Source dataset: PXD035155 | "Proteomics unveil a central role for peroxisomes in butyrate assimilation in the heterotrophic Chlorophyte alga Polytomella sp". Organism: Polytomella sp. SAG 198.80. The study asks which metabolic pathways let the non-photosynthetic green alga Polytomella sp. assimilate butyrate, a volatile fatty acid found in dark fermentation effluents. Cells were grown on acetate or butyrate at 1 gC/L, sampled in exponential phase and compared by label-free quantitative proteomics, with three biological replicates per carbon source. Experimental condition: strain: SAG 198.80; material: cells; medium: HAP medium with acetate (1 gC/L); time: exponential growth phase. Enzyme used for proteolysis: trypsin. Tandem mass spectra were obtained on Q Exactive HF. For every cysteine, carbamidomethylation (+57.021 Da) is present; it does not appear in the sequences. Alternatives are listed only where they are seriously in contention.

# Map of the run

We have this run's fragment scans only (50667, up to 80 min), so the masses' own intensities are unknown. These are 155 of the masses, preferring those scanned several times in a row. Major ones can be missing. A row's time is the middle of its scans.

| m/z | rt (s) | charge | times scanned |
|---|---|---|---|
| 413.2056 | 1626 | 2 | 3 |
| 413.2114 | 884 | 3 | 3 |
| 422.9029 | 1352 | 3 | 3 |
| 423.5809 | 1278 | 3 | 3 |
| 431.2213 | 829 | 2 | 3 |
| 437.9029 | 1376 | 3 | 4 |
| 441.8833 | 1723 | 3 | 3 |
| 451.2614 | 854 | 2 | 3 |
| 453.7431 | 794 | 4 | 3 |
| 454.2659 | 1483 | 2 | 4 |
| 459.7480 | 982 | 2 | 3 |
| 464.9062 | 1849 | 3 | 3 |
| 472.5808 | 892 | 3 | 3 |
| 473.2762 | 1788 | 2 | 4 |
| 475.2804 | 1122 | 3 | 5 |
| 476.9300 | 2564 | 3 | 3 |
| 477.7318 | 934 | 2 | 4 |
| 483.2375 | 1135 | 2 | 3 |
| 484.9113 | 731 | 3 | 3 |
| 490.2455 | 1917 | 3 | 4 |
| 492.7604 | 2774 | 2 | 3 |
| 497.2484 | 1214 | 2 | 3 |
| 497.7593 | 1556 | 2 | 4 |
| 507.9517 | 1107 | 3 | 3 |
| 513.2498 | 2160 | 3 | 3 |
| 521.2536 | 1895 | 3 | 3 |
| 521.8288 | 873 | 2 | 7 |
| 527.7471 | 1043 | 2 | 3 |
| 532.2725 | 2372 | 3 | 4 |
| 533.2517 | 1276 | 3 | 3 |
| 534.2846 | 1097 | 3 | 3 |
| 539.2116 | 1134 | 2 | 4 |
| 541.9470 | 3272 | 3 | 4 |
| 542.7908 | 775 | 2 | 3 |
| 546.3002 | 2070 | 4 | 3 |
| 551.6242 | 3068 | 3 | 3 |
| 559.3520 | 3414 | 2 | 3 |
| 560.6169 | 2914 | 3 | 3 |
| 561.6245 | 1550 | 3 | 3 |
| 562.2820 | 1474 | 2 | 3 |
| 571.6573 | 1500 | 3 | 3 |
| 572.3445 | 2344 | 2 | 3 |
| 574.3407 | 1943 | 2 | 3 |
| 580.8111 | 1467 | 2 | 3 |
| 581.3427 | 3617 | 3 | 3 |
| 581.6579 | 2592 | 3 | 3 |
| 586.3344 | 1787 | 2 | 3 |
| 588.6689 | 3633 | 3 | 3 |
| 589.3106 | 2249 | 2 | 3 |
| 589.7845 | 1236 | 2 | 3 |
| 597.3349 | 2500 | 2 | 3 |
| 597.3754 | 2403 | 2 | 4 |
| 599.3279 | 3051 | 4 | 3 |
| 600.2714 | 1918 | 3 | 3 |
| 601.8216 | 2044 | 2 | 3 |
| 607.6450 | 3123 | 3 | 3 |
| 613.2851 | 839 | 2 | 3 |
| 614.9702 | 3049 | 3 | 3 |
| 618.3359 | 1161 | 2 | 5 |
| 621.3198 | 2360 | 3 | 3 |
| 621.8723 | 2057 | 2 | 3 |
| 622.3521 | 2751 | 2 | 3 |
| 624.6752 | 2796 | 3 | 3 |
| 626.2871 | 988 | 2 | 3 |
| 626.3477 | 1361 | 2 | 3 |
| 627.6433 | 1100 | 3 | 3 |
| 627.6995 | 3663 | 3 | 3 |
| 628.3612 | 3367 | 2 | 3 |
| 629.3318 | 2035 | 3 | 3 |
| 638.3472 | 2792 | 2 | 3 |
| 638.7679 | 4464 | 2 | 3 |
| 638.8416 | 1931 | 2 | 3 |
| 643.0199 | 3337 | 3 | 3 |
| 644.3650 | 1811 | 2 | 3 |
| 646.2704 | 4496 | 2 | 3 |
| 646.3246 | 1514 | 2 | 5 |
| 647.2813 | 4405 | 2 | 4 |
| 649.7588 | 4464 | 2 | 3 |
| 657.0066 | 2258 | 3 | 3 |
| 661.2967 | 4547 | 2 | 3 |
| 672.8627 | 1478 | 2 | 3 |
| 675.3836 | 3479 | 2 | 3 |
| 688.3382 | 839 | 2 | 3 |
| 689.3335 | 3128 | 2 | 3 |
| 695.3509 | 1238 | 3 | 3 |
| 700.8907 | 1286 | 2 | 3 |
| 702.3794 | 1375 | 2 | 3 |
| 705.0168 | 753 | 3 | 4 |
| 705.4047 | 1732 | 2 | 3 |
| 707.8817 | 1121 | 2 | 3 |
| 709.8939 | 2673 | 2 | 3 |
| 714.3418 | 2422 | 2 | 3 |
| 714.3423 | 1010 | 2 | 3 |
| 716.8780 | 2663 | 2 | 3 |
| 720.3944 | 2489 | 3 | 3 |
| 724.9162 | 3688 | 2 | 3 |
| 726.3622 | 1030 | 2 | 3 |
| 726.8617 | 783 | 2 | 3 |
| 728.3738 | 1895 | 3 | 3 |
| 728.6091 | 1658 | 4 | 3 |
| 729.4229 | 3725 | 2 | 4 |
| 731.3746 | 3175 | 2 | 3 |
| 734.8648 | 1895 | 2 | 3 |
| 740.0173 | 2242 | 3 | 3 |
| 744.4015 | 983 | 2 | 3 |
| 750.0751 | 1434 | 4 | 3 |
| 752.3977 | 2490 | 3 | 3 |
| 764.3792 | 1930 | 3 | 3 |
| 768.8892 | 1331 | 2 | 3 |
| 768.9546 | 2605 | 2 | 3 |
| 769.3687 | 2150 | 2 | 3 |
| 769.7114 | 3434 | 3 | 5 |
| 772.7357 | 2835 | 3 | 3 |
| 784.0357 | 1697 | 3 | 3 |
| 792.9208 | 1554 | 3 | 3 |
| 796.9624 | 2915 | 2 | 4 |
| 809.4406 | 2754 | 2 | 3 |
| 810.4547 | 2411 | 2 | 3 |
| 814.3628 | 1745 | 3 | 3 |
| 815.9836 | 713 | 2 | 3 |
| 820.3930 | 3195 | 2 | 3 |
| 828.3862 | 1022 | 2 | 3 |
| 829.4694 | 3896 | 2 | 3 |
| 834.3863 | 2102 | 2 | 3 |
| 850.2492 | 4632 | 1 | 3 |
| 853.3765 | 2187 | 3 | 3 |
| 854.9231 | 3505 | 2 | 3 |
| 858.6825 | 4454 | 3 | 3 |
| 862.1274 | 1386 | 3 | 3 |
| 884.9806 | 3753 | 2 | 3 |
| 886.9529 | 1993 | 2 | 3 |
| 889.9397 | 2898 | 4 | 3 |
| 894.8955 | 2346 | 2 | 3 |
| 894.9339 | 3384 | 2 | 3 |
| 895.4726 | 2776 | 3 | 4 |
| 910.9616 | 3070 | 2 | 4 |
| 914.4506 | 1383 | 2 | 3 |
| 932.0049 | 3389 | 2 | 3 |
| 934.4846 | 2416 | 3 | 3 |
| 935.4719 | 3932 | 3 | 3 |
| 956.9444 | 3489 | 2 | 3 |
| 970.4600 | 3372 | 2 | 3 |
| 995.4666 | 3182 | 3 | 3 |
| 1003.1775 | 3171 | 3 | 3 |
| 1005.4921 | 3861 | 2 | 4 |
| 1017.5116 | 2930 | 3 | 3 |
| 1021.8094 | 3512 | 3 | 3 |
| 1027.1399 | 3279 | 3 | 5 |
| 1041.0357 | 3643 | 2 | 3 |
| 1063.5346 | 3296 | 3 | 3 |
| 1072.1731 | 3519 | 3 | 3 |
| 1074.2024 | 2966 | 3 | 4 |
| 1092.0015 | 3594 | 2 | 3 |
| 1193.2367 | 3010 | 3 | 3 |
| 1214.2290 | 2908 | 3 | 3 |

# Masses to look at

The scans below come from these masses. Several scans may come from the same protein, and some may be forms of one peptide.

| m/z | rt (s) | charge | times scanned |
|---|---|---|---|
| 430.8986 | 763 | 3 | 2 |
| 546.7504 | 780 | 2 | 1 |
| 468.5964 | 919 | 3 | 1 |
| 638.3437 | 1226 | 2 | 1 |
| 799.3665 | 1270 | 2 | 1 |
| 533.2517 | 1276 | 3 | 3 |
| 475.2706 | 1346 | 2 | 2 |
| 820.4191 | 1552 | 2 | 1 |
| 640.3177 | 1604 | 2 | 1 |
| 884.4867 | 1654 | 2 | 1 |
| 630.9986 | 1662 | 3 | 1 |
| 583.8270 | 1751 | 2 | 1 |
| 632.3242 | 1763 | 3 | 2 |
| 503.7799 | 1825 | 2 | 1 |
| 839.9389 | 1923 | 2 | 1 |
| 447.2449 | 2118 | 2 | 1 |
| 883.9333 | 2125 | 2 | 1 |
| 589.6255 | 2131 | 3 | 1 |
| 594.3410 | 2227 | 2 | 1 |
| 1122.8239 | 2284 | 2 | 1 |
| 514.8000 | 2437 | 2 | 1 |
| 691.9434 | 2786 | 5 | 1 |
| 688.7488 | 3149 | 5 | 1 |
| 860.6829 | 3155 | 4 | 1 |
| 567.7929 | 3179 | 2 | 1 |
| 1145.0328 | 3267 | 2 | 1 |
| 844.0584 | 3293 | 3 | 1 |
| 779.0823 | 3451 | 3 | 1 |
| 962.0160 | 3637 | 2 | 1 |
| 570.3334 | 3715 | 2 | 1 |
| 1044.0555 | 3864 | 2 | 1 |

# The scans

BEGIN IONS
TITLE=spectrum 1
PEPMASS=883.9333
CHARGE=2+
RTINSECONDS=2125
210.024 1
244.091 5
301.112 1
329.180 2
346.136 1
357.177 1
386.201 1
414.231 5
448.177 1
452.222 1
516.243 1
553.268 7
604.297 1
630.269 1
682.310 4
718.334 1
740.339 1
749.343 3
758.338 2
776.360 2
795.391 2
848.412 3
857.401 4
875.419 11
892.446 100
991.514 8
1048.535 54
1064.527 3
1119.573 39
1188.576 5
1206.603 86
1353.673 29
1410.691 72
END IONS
Candidate: AGDIGFSAGVPLETYNR - 0.99
Interpreted peaks:
244.091,b3
329.180,a4
357.177,b4
452.222,y3
553.268,y4
604.297,internal-PLETY
682.310,y5
718.334,internal-PLETYN
758.338,b9-18
795.391,y6
848.412,y16^2+
857.401,b10-18
875.419,b10
892.446,y7
991.514,y8
1048.535,y9
1119.573,y10
1206.603,y11
1353.673,y12
1410.691,y13

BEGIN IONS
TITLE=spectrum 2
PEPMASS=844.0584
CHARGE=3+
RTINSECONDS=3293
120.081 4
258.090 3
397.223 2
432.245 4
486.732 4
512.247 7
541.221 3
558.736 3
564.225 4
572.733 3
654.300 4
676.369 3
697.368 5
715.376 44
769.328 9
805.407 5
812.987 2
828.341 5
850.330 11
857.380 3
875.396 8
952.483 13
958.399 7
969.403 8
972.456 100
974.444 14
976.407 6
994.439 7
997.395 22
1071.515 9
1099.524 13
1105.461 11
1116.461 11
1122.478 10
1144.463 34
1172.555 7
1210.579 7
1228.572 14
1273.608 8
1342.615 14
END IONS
Candidate: no confident match

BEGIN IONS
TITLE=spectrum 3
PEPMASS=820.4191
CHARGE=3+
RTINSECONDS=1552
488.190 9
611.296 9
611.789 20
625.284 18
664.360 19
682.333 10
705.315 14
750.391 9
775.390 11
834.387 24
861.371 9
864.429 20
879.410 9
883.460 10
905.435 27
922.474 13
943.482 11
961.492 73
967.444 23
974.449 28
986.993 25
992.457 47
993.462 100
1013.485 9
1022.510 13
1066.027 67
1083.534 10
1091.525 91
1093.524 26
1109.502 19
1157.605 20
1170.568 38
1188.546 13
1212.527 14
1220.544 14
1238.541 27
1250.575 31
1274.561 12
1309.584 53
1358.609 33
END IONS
Candidate: DVISAEDQSSRLPVPNSATGSLSK selected as M+1 - 0.90
Interpreted peaks:
750.391,y8
864.429,y9
922.474,y18^2+
943.482,y10-18
961.492,y10
986.993,y19^2+
1022.510,y20^2+
1066.027,y21^2+
1157.605,y12
1188.546,b11

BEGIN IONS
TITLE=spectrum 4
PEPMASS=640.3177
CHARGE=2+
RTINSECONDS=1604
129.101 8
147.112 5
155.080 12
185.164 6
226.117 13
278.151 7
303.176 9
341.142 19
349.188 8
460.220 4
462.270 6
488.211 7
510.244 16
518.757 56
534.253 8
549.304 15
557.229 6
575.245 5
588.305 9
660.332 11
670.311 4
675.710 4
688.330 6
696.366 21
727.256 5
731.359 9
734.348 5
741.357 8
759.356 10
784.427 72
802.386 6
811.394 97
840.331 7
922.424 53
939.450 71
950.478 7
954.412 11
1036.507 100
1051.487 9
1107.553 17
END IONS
Candidate: ATAPQDFSLAMK - 0.99
Interpreted peaks:
129.101,y1-18
147.112,y1
155.080,b2-18
226.117,b3-18
278.151,y2
341.142,internal-PQD
349.188,y3
462.270,y4
488.211,internal-PQDF
510.244,y9-17^2+
518.757,y9^2+
549.304,y5
575.245,internal-PQDFS
696.366,y6
811.394,y7
922.424,y8-17
939.450,y8
1036.507,y9
1107.553,y10

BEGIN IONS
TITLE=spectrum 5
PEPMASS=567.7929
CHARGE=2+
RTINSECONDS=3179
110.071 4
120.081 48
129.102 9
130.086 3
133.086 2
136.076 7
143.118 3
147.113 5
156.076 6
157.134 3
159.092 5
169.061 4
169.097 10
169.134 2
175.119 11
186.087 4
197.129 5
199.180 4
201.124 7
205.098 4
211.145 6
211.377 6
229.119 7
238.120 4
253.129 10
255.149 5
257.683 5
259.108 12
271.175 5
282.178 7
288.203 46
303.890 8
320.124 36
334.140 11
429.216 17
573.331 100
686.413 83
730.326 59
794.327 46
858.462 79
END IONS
Candidate: [Acetyl]-SFGDLGLDLR - 0.99
Interpreted peaks:
120.081,imm F
175.119,y1
201.124,internal-DL-28
205.098,internal-FG
229.119,internal-DL
259.108,b2-18
271.175,y2-17
288.203,y2
320.124,internal-FGD
334.140,b3
573.331,y5
686.413,y6
858.462,y8

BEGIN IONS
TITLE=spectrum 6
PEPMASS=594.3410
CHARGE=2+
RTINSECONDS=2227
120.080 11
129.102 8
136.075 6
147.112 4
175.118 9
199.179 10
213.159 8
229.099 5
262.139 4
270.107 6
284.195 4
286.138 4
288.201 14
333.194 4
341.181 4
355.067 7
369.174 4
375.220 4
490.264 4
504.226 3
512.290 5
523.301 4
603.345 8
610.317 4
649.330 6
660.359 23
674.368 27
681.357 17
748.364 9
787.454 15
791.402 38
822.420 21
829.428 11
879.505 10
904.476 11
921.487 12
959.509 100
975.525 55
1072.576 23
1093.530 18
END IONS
Candidate: IVALMGTDLVR - 0.99
Interpreted peaks:
175.118,y1
213.159,b2
284.195,b3
603.345,y5
660.359,y6
791.402,y7
904.476,y8
975.525,y9

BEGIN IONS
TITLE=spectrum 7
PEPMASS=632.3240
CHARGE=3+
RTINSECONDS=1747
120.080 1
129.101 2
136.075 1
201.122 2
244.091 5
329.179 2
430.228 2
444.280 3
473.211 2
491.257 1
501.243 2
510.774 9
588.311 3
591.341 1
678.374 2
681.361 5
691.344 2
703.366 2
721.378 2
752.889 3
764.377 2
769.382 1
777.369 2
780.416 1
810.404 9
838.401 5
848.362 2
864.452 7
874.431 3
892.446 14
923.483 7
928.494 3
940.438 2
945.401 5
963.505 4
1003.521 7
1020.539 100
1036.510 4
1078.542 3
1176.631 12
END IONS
Relative to scan 1, this peptide measures about 128.10 Da heavier. The peaks in common include scan 1's b3. Shifted by that mass: that scan's y4 to 681.361 (y5 here), y5 to 810.404 (y6 here), y6 to 923.483 (y7 here), y7 to 1020.539 (y8 here), y9 to 1176.631 (y10 here).
Candidate: AGDIGFSAGVPLETYNRK - 0.90
Interpreted peaks:
120.080,imm F
129.101,y1-18
136.075,imm Y
244.091,b3
510.774,y8^2+
681.361,y5
810.404,y6
923.483,y7
1003.521,y8-17
1020.539,y8
1176.631,y10

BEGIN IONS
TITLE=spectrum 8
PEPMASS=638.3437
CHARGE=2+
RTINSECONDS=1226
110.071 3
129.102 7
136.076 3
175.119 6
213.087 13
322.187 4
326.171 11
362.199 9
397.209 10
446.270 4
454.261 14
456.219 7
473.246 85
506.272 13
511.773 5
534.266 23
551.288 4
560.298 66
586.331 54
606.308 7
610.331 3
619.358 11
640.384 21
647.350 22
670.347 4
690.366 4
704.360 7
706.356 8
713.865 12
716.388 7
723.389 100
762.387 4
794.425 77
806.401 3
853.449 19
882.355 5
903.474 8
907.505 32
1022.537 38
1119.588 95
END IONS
Candidate: GVPDLAHLPSNR - 0.99
Interpreted peaks:
110.071,imm H
129.102,a2
175.119,y1
213.087,internal-PD
322.187,internal-LAH
326.171,internal-PDL
362.199,y6^2+
397.209,internal-PDLA
454.261,y8^2+
456.219,y4-17
473.246,y4
511.773,y9^2+
534.266,internal-PDLAH
551.288,b11^2+
560.298,y10^2+
586.331,y5
647.350,internal-PDLAHL
706.356,y6-17
723.389,y6
794.425,y7
907.505,y8
1022.537,y9
1119.588,y10

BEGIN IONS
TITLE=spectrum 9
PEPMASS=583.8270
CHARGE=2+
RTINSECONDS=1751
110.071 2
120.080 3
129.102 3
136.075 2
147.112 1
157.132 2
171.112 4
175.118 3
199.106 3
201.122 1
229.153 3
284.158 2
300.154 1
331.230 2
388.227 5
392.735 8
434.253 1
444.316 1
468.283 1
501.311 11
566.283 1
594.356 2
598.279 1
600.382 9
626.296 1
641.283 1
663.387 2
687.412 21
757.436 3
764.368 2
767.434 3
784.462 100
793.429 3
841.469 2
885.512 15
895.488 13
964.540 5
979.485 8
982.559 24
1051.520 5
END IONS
Candidate: [Acetyl]-AAPTPSVLAAAR - 0.99
Interpreted peaks:
171.112,internal-PT-28
175.118,y1
199.106,internal-PT
284.158,internal-PSV
388.227,y4
392.735,y8^2+
434.253,y9-18^2+
501.311,y5
600.382,y6
687.412,y7
767.434,y8-17
784.462,y8
885.512,y9
982.559,y10

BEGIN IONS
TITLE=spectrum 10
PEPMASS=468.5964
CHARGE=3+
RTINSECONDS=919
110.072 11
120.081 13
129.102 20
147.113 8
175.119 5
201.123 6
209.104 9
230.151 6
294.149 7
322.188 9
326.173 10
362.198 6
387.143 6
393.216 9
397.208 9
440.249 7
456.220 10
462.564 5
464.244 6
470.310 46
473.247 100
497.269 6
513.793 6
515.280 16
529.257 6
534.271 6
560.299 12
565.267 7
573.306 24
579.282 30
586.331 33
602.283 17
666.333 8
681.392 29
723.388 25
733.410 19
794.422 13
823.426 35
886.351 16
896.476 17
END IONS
Compared with scan 8, this peptide measures about 128.09 Da heavier. Recurring here: that scan's y1, y4, y5, y6, y6^2+, y7 and y10^2+.
Candidate: KGVPDLAHLPSNR - 0.99
Interpreted peaks:
110.072,imm H
175.119,y1
322.188,internal-LAH
326.173,internal-PDL
362.198,y6^2+
397.208,internal-PDLA
456.220,y4-17
473.247,y4
497.269,b5
534.271,internal-PDLAH
560.299,y10^2+
586.331,y5
681.392,b7
723.388,y6
794.422,y7

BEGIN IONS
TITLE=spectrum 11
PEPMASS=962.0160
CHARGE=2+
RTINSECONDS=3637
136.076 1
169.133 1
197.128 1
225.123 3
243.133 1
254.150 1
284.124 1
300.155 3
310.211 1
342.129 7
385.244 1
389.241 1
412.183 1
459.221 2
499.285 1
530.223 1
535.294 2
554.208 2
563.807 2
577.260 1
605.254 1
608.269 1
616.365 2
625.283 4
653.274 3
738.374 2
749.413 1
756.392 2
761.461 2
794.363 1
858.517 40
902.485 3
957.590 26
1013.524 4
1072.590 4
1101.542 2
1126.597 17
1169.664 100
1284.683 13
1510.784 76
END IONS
Candidate: ELGLPEDPDVPLLGFVGR - 0.99
Interpreted peaks:
169.133,internal-VP-28
197.128,internal-VP
225.123,b2-18
243.133,b2
300.155,b3
310.211,internal-VPL
342.129,internal-PED
535.294,y5
554.208,internal-PEDPD
653.274,internal-PEDPDV
761.461,y7
858.517,y8
957.590,y9
1169.664,y11
1284.683,y12
1510.784,y14

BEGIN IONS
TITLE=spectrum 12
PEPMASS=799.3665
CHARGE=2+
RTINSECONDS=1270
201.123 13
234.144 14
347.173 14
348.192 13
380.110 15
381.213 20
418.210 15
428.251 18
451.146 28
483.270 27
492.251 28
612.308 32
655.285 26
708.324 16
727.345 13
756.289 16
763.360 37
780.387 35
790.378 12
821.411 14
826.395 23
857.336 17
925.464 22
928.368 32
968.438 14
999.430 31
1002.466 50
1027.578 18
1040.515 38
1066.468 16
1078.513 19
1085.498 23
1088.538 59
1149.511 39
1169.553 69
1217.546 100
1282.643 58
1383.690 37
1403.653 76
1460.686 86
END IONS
Candidate: HGWEYVVDEPNPR - 0.99
Interpreted peaks:
483.270,y4
612.308,y5
655.285,b11-17^2+
727.345,y6
790.378,p-18^2+
826.395,y7
925.464,y8
968.438,b8-18
1088.538,y9
1403.653,y11
1460.686,y12

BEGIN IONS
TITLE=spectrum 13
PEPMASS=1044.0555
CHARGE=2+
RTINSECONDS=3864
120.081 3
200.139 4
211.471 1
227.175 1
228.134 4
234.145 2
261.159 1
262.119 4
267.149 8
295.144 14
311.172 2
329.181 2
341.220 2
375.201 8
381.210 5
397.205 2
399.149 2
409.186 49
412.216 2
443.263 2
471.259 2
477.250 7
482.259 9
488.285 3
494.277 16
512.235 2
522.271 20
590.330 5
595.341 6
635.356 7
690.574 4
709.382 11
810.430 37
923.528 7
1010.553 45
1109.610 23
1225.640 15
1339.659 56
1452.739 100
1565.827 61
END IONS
Candidate: FFNIILDDVSITNLTFSK - 0.99
Interpreted peaks:
120.081,imm F
200.139,internal-NI-28
227.175,internal-II
228.134,internal-NI
234.145,y2
262.119,internal-FN
267.149,a2
295.144,b2
311.172,internal-ITN-18
329.181,internal-ITN
375.201,internal-FNI
381.210,y3
409.186,b3
482.259,y4
488.285,internal-FNII
494.277,a4
522.271,b4
595.341,y5
635.356,b5
709.382,y6
810.430,y7
923.528,y8
1010.553,y9
1109.610,y10
1339.659,y12
1452.739,y13
1565.827,y14

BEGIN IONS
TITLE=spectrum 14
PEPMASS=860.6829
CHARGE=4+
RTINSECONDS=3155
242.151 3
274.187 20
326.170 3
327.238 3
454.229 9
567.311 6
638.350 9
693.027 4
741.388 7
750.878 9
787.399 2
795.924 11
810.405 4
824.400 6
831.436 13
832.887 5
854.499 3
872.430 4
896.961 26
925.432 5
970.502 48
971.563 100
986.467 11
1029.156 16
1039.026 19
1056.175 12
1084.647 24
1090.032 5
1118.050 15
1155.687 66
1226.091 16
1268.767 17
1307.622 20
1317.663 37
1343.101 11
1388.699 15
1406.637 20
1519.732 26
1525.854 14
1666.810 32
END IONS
Candidate: LAGIKDEVYSEGTHFMAPWFERPIIYDVR - 0.90
Interpreted peaks:
242.151,b3
274.187,y2
693.027,y16^3+
750.878,b14^2+
787.399,y12-17^2+
795.924,y12^2+
824.400,b15^2+
831.436,y13^2+
896.961,y14^2+
925.432,b17^2+
970.502,y15^2+
986.467,y24^3+
1029.156,y25^3+
1039.026,y16^2+
1056.175,b27^3+
1118.050,y18^2+
1226.091,y20^2+
1307.622,y21^2+

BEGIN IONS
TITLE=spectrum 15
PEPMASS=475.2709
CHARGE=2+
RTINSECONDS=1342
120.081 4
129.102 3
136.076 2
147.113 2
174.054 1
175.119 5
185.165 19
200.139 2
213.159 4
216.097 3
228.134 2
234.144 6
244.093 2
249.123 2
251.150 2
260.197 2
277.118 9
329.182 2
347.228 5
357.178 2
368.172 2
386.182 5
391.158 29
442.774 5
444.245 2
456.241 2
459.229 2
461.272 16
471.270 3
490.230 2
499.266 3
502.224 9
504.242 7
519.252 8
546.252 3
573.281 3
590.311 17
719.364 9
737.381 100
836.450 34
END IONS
Candidate: IVFENLSK - 0.99
Interpreted peaks:
120.081,imm F
129.102,y1-18
147.113,y1
185.165,a2
200.139,internal-NL-28
213.159,b2
216.097,internal-EN-28
228.134,internal-NL
234.144,y2
244.093,internal-EN
249.123,internal-FE-28
277.118,internal-FE
347.228,y3
357.178,internal-ENL
391.158,internal-FEN
444.245,y4-17
461.272,y4
490.230,internal-VFEN
504.242,internal-FENL
573.281,y5-17
590.311,y5
719.364,y6-18
737.381,y6
836.450,y7

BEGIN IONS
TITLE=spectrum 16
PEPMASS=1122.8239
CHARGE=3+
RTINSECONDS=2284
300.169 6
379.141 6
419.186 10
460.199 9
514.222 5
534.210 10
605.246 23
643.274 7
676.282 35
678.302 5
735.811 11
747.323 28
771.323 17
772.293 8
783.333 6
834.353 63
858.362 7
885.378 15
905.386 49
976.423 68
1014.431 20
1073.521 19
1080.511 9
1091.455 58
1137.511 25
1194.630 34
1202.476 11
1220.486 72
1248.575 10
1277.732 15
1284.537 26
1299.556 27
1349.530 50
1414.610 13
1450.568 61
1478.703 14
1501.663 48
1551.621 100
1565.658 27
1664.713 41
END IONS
Candidate: no confident match

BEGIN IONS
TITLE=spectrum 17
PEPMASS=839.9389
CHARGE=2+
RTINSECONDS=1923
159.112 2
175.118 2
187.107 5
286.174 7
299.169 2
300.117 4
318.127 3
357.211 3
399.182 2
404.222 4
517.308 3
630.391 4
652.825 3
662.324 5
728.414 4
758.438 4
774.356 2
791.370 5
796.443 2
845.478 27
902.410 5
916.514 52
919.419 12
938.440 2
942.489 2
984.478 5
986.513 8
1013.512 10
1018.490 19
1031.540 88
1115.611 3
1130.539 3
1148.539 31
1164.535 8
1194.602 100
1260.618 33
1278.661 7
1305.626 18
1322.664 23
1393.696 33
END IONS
Candidate: SVVAQYN[Deamidated]ASQLLTQR - 0.99
Interpreted peaks:
159.112,a2
175.118,y1
187.107,b2
286.174,b3
299.169,internal-VAQ
357.211,b4
404.222,y3
517.308,y4
630.391,y5
652.825,y11-18^2+
845.478,y7
916.514,y8
1031.540,y9
1194.602,y10
1305.626,y11-17
1322.664,y11
1393.696,y12

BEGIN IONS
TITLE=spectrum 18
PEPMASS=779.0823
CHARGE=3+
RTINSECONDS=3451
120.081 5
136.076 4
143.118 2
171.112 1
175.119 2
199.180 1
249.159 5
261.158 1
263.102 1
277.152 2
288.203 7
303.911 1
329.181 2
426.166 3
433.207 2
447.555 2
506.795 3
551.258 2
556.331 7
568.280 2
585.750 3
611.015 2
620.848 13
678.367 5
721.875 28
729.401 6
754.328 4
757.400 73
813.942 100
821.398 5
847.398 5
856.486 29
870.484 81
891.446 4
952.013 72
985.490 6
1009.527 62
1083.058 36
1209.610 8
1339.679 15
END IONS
Candidate: GLFDYLIASDEVRPLSAAELR - 0.99
Interpreted peaks:
120.081,imm F
136.076,imm Y
143.118,a2
171.112,b2
175.119,y1
249.159,internal-YL-28
261.158,internal-LF
263.102,internal-FD
277.152,internal-YL
288.203,y2
426.166,internal-FDY
433.207,b4
506.795,y9^2+
556.331,y10^2+
620.848,y11^2+
678.367,y12^2+
721.875,y13^2+
757.400,y14^2+
813.942,y15^2+
856.486,y8
870.484,y16^2+
952.013,y17^2+
1009.527,y18^2+
1083.058,y19^2+

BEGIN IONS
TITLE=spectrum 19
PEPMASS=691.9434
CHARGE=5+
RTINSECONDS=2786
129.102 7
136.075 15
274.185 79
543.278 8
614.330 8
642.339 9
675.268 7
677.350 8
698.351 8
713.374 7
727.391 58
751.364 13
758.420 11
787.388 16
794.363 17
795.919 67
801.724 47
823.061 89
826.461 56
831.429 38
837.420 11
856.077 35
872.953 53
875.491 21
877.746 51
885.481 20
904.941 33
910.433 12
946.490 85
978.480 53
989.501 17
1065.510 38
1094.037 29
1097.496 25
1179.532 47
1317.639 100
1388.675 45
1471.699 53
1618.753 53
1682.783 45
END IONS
Compared with scan 14, this peptide measures about 15.98 Da heavier. Recurring here: scan 14's y2, y12^2+ and y13^2+. Moved by the same mass, divided by the ion's charge: scan 14's y14^2+ to 904.941, y15^2+ to 978.480, y16^3+ to 698.351.
Candidate: LAGIKDEVYSEGTHFM[Oxidation]APWFERPIIYDVR - 0.90
Interpreted peaks:
136.075,imm Y
274.185,y2
698.351,y16^3+
727.391,b7
795.919,y12^2+
823.061,y20^3+
826.461,b8
831.429,y13^2+
872.953,y14-64^2+
875.491,y7
904.941,y14^2+
910.433,y22^3+
946.490,y15-64^2+
978.480,y15^2+

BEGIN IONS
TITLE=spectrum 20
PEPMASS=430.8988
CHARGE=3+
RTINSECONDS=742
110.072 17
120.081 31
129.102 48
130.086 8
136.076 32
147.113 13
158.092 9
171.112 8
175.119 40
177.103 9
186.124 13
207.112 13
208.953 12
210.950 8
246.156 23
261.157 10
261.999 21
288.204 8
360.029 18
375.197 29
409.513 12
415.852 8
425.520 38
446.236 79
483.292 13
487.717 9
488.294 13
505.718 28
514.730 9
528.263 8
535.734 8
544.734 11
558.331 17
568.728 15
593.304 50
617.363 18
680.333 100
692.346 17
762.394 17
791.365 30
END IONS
Candidate: GKPTVQSFAEAR - 0.99
Interpreted peaks:
120.081,imm F
158.092,y1-17
175.119,y1
186.124,b2
246.156,y2
375.197,y3
446.236,y4
483.292,b5
593.304,y5
680.333,y6
791.365,y7-17

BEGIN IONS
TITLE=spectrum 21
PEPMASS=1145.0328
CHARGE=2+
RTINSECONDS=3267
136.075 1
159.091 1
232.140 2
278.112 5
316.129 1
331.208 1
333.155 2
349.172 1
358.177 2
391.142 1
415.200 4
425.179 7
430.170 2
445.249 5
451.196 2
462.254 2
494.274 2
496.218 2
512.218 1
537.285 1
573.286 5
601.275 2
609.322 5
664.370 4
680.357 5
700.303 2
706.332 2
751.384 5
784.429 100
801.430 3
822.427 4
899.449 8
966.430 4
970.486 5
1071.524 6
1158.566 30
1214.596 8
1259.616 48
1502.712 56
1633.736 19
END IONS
Candidate: WENPLM[Oxidation]GWTSTADPLENVGR - 0.98
Interpreted peaks:
159.091,imm W
232.140,y2
316.129,b2
331.208,y3
358.177,internal-PLM[Oxidation]
391.142,internal-M[Oxidation]GW
415.200,internal-PLM[Oxidation]G
430.170,b3
445.249,y4
601.275,internal-PLM[Oxidation]GW
784.429,y7
899.449,y8
970.486,y9
1071.524,y10
1158.566,y11
1259.616,y12
1502.712,y14

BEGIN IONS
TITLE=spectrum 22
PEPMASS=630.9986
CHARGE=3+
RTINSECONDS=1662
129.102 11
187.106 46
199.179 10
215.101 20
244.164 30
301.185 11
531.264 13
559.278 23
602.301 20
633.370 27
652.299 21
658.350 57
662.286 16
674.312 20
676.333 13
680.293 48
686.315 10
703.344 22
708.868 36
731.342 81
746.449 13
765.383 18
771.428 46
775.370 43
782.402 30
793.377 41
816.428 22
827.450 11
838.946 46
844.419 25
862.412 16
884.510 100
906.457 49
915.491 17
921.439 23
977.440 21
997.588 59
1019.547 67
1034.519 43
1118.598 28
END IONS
Candidate: DVLEQDGHILIVNSNPK - 0.99
Interpreted peaks:
129.102,y1-18
187.106,a2
215.101,b2
244.164,y2
559.278,y5
658.350,y6
708.868,y13-18^2+
771.428,y7
782.402,y14^2+
838.946,y15^2+
884.510,y8
997.588,y9

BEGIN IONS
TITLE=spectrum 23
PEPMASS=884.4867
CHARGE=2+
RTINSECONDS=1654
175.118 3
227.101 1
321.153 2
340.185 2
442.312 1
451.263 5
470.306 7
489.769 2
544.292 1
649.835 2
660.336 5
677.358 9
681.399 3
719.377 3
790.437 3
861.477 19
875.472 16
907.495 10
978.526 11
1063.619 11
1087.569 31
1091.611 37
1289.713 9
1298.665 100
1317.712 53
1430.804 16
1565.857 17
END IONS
Candidate: VLTRPNPEALPEIYR - 0.99
Interpreted peaks:
175.118,y1
227.101,internal-PE
321.153,y2-17
340.185,internal-LPE
442.312,a4
451.263,y3
470.306,b4
489.769,b9^2+
544.292,y9^2+
649.835,y11^2+
660.336,y5-17
677.358,y5
681.399,b6
719.377,y12-17^2+
790.437,y6
861.477,y7
875.472,p-18^2+
907.495,b8
978.526,b9
1063.619,a10
1087.569,y9
1091.611,b10
1289.713,a12
1298.665,y11
1317.712,b12
1430.804,b13

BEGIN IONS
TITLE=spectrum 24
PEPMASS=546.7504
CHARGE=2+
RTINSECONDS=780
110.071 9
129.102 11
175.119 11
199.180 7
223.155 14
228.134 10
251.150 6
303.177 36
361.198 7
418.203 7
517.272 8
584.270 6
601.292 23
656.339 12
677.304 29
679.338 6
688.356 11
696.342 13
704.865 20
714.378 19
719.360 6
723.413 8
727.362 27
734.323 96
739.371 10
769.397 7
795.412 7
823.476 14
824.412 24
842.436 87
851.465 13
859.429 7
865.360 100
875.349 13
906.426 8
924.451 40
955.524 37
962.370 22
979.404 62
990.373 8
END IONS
Candidate: INMGCVDQR - 0.99
Interpreted peaks:
175.119,y1
228.134,b2
303.177,y2
418.203,y3
517.272,y4
677.304,y5
734.323,y6
865.360,y7
979.404,y8
Probably mixed in: HIQLPEEAR, charge 2, m/z 546.79; its peaks: b2 251.150, y5 601.292, y6 714.378, y7 842.436, y8 955.524

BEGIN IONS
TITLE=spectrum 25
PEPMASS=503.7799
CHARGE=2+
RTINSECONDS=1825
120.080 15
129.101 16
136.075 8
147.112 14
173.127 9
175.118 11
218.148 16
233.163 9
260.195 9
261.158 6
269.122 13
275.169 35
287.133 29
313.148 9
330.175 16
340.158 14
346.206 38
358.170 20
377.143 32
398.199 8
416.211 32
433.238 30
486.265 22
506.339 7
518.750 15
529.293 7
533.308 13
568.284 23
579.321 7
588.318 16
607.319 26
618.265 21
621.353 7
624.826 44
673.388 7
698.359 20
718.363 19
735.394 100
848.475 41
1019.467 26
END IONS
Candidate: ASINDFVLK - 0.99
Interpreted peaks:
120.080,imm F
129.101,y1-18
147.112,y1
260.195,y2
377.143,internal-NDF
621.353,y5
718.363,y6-17
735.394,y6
848.475,y7

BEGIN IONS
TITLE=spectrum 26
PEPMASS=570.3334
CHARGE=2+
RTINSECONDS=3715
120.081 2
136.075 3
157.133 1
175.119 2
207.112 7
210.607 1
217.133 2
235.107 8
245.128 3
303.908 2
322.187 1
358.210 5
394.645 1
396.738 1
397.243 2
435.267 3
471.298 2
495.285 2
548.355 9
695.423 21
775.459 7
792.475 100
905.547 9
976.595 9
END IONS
Candidate: YALPFLLFR - 0.99
Interpreted peaks:
120.081,imm F
136.075,imm Y
175.119,y1
207.112,a2
217.133,internal-PF-28
235.107,b2
245.128,internal-PF
322.187,y2
358.210,internal-LPF
396.738,y6^2+
435.267,y3
471.298,internal-LPFL
548.355,y4
695.423,y5
792.475,y6
976.595,y8

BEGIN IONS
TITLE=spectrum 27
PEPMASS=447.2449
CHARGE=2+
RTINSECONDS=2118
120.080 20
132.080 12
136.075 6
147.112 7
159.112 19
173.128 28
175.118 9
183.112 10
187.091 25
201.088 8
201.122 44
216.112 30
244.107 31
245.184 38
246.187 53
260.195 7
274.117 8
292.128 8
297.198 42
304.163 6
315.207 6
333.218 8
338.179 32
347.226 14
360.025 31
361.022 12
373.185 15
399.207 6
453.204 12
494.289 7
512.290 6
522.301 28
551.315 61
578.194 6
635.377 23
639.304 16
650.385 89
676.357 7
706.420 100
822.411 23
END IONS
Candidate: GWVGFSIK - 0.99
Interpreted peaks:
120.080,imm F
147.112,y1
216.112,a2
244.107,b2
260.195,y2
274.117,internal-GFS-18
292.128,internal-GFS
304.163,internal-VGF
347.226,y3
494.289,y4
551.315,y5
650.385,y6

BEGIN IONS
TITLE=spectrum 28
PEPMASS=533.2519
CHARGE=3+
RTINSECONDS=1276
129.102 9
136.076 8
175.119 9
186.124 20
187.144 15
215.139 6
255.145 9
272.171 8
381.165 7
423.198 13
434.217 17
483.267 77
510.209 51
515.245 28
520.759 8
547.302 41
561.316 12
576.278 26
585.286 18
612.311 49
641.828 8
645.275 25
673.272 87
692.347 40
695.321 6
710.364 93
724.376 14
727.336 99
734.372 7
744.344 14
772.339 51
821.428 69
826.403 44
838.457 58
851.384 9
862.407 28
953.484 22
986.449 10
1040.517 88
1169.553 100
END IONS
The same neutral mass as scan 12, in a different charge state and at about the same time. Recurring here: scan 12's y4, y5, y6 and y7.
Candidate: HGWEYVVDEPNPR - 0.99
Interpreted peaks:
136.076,imm Y
175.119,y1
255.145,y2-17
272.171,y2
381.165,b3
483.267,y4
510.209,b4
612.311,y5
645.275,a5
673.272,b5
727.336,y6
744.344,a6
772.339,b6
826.403,y7

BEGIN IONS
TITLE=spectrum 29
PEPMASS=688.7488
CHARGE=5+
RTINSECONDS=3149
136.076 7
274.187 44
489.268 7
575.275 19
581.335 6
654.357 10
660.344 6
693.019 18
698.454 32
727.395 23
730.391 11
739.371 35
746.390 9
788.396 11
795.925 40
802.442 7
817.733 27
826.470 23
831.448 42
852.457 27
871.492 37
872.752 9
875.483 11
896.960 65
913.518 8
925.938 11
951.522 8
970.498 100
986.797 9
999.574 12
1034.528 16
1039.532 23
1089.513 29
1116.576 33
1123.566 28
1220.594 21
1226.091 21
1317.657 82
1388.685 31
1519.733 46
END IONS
The same neutral mass as scan 14, at another charge and at about the same time. The peaks in common include that scan's y2, y12^2+, y13^2+, y14^2+, y15^2+, y16^3+ and y20^2+.
Candidate: LAGIKDEVYSEGTHFMAPWFERPIIYDVR - 0.90
Interpreted peaks:
136.076,imm Y
274.187,y2
581.335,b6-17
654.357,y10^2+
693.019,y16^3+
727.395,b7
795.925,y12^2+
817.733,y20^3+
826.470,b8
831.448,y13^2+
875.483,y7
896.960,y14^2+
970.498,y15^2+
1226.091,y20^2+

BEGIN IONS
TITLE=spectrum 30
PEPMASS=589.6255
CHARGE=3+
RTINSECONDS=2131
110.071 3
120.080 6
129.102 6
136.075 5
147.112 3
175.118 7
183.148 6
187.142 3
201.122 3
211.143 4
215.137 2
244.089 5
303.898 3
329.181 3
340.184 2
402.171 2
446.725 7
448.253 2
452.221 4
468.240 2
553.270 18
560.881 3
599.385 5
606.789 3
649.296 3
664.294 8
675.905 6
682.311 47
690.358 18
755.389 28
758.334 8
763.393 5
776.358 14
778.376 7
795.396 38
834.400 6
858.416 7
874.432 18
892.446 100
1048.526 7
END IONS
Same neutral mass as scan 1, in a different charge state and at about the same time. Recurring here: that scan's b3, y3, y4, y5, y6, y7 and y9.
Candidate: AGDIGFSAGVPLETYNR - 0.99
Interpreted peaks:
120.080,imm F
136.075,imm Y
175.118,y1
183.148,internal-PL-28
211.143,internal-PL
244.089,b3
340.184,internal-PLE
446.725,y7^2+
452.221,y3
553.270,y4
664.294,y5-18
682.311,y5
758.334,b9-18
776.358,b9
778.376,y6-17
795.396,y6
874.432,y7-18
892.446,y7
1048.526,y9

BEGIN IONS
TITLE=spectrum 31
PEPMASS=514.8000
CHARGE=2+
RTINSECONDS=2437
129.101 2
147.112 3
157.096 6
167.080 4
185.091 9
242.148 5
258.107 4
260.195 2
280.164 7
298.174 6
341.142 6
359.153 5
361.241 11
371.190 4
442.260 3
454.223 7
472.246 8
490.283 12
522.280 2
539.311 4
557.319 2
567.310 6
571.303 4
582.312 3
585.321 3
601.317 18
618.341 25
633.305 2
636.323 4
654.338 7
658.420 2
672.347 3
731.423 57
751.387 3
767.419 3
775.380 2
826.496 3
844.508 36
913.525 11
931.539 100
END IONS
Candidate: PSIIQETLK - 0.99
Interpreted peaks:
129.101,y1-18
147.112,y1
157.096,a2
167.080,b2-18
185.091,b2
242.148,internal-IQ
258.107,internal-QE
260.195,y2
280.164,b3-18
298.174,b3
341.142,internal-QET-18
359.153,internal-QET
361.241,y3
371.190,internal-IQE
442.260,internal-SIIQ
490.283,y4
539.311,b5
601.317,y5-17
618.341,y5
731.423,y6
751.387,b7-18
826.496,y7-18
844.508,y7
913.525,y8-18
931.539,y8

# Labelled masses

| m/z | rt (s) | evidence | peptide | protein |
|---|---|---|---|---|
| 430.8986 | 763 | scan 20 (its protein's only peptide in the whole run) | GKPTVQSFAEAR | DNA-directed RNA polymerase (A0A6U0UTK4) (rests on one peptide) |
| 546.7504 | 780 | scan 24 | INMGCVDQR | UBC core domain-containing protein (A0A7S0V6M8) |
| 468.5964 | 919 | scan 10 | KGVPDLAHLPSNR | NADH dehydrogenase [ubiquinone] iron-sulfur protein 4, mitochondrial (A0A7S0VGQ2) |
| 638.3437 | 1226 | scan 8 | GVPDLAHLPSNR | NADH dehydrogenase [ubiquinone] iron-sulfur protein 4, mitochondrial (A0A7S0VGQ2) |
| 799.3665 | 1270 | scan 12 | HGWEYVVDEPNPR | NADH dehydrogenase [ubiquinone] iron-sulfur protein 4, mitochondrial (A0A7S0VGQ2) |
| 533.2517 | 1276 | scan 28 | HGWEYVVDEPNPR | NADH dehydrogenase [ubiquinone] iron-sulfur protein 4, mitochondrial (A0A7S0VGQ2) |
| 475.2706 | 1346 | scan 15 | IVFENLSK | NADH dehydrogenase [ubiquinone] iron-sulfur protein 4, mitochondrial (A0A7S0VGQ2) |
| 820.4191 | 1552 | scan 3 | DVISAEDQSSRLPVPNSATGSLSK selected as M+1 | Uncharacterized protein (A0A7S0YD06) |
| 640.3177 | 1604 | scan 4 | ATAPQDFSLAMK | NADH dehydrogenase [ubiquinone] iron-sulfur protein 4, mitochondrial (A0A7S0VGQ2) |
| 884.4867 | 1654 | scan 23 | VLTRPNPEALPEIYR | Prohibitin (A0A7S0VRM3) |
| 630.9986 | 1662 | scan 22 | DVLEQDGHILIVNSNPK | Uncharacterized protein (A0A7S0YD06) |
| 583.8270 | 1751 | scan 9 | [Acetyl]-AAPTPSVLAAAR | Prohibitin (A0A7S0VRM3) |
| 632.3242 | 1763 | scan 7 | AGDIGFSAGVPLETYNRK | NADH dehydrogenase [ubiquinone] iron-sulfur protein 4, mitochondrial (A0A7S0VGQ2) |
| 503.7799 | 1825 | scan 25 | ASINDFVLK | 2-oxoacid dehydrogenase acyltransferase catalytic domain-containing protein (A0A7S0VF04) |
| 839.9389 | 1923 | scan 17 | SVVAQYN[Deamidated]ASQLLTQR | Prohibitin (A0A7S0VRM3) |
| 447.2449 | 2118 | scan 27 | GWVGFSIK | Starch synthase, chloroplastic/amyloplastic (A0A7S0YPD4) |
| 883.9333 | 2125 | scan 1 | AGDIGFSAGVPLETYNR | NADH dehydrogenase [ubiquinone] iron-sulfur protein 4, mitochondrial (A0A7S0VGQ2) |
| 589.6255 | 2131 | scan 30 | AGDIGFSAGVPLETYNR | NADH dehydrogenase [ubiquinone] iron-sulfur protein 4, mitochondrial (A0A7S0VGQ2) |
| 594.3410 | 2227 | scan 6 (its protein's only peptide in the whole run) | IVALMGTDLVR | Dynein heavy chain tail domain-containing protein (A0A7S0VKV3) (rests on one peptide) |
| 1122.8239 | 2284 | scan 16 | unknown | - |
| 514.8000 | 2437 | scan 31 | PSIIQETLK | Prohibitin (A0A7S0VRM3) |
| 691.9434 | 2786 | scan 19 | LAGIKDEVYSEGTHFM[Oxidation]APWFERPIIYDVR | Prohibitin (A0A7S0VRM3) |
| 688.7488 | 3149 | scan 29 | LAGIKDEVYSEGTHFMAPWFERPIIYDVR | Prohibitin (A0A7S0VRM3) |
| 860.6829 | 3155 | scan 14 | LAGIKDEVYSEGTHFMAPWFERPIIYDVR | Prohibitin (A0A7S0VRM3) |
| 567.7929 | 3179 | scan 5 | [Acetyl]-SFGDLGLDLR | RNA helicase (A0A7S0VAG7) |
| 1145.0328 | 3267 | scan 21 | WENPLM[Oxidation]GWTSTADPLENVGR | NADH dehydrogenase [ubiquinone] iron-sulfur protein 4, mitochondrial (A0A7S0VGQ2) |
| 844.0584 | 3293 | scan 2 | unknown | - |
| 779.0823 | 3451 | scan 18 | GLFDYLIASDEVRPLSAAELR | RNA helicase (A0A7S0VAG7) |
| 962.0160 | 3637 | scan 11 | ELGLPEDPDVPLLGFVGR | Starch synthase, chloroplastic/amyloplastic (A0A7S0YPD4) |
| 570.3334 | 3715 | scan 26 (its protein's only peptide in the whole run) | YALPFLLFR | Uncharacterized protein (A0A7S0V5T2) (rests on one peptide) |
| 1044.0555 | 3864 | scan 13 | FFNIILDDVSITNLTFSK | Prohibitin (A0A7S0VRM3) |

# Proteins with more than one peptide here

- Scans 1, 4, 7, 8, 10, 12, 15, 21, 28 and 30: 8 peptides of NADH dehydrogenase [ubiquinone] iron-sulfur protein 4, mitochondrial (PPAR00522_LOCUS16427, A0A7S0VGQ2, Polytomella parva). These scans cover residues 24-35, 48-65, 95-122, 140-152 and 172-184 of its 185 residues.
- Scans 3 and 22: 2 peptides of Uncharacterized protein (PPAR00522_LOCUS154, A0A7S0YD06, Polytomella parva). These scans cover residues 126-142 and 245-268 of its 338 residues.
- Scans 5 and 18: 2 peptides of RNA helicase (PPAR00522_LOCUS13759, A0A7S0VAG7, Polytomella parva). These scans cover residues 2-11 and 313-333 of its 447 residues.
- Scans 9, 13, 14, 17, 19, 23, 29 and 31: 6 peptides of Prohibitin (PPAR00522_LOCUS22143, A0A7S0VRM3, Polytomella parva). These scans cover residues 18-29, 64-92, 116-130, 142-165 and 182-199 of its 307 residues.
- Scans 11 and 27: 2 peptides of Starch synthase, chloroplastic/amyloplastic (PPAR00522_LOCUS18337, A0A7S0YPD4, Polytomella parva). These scans cover residues 454-471 and 522-529 of its 649 residues.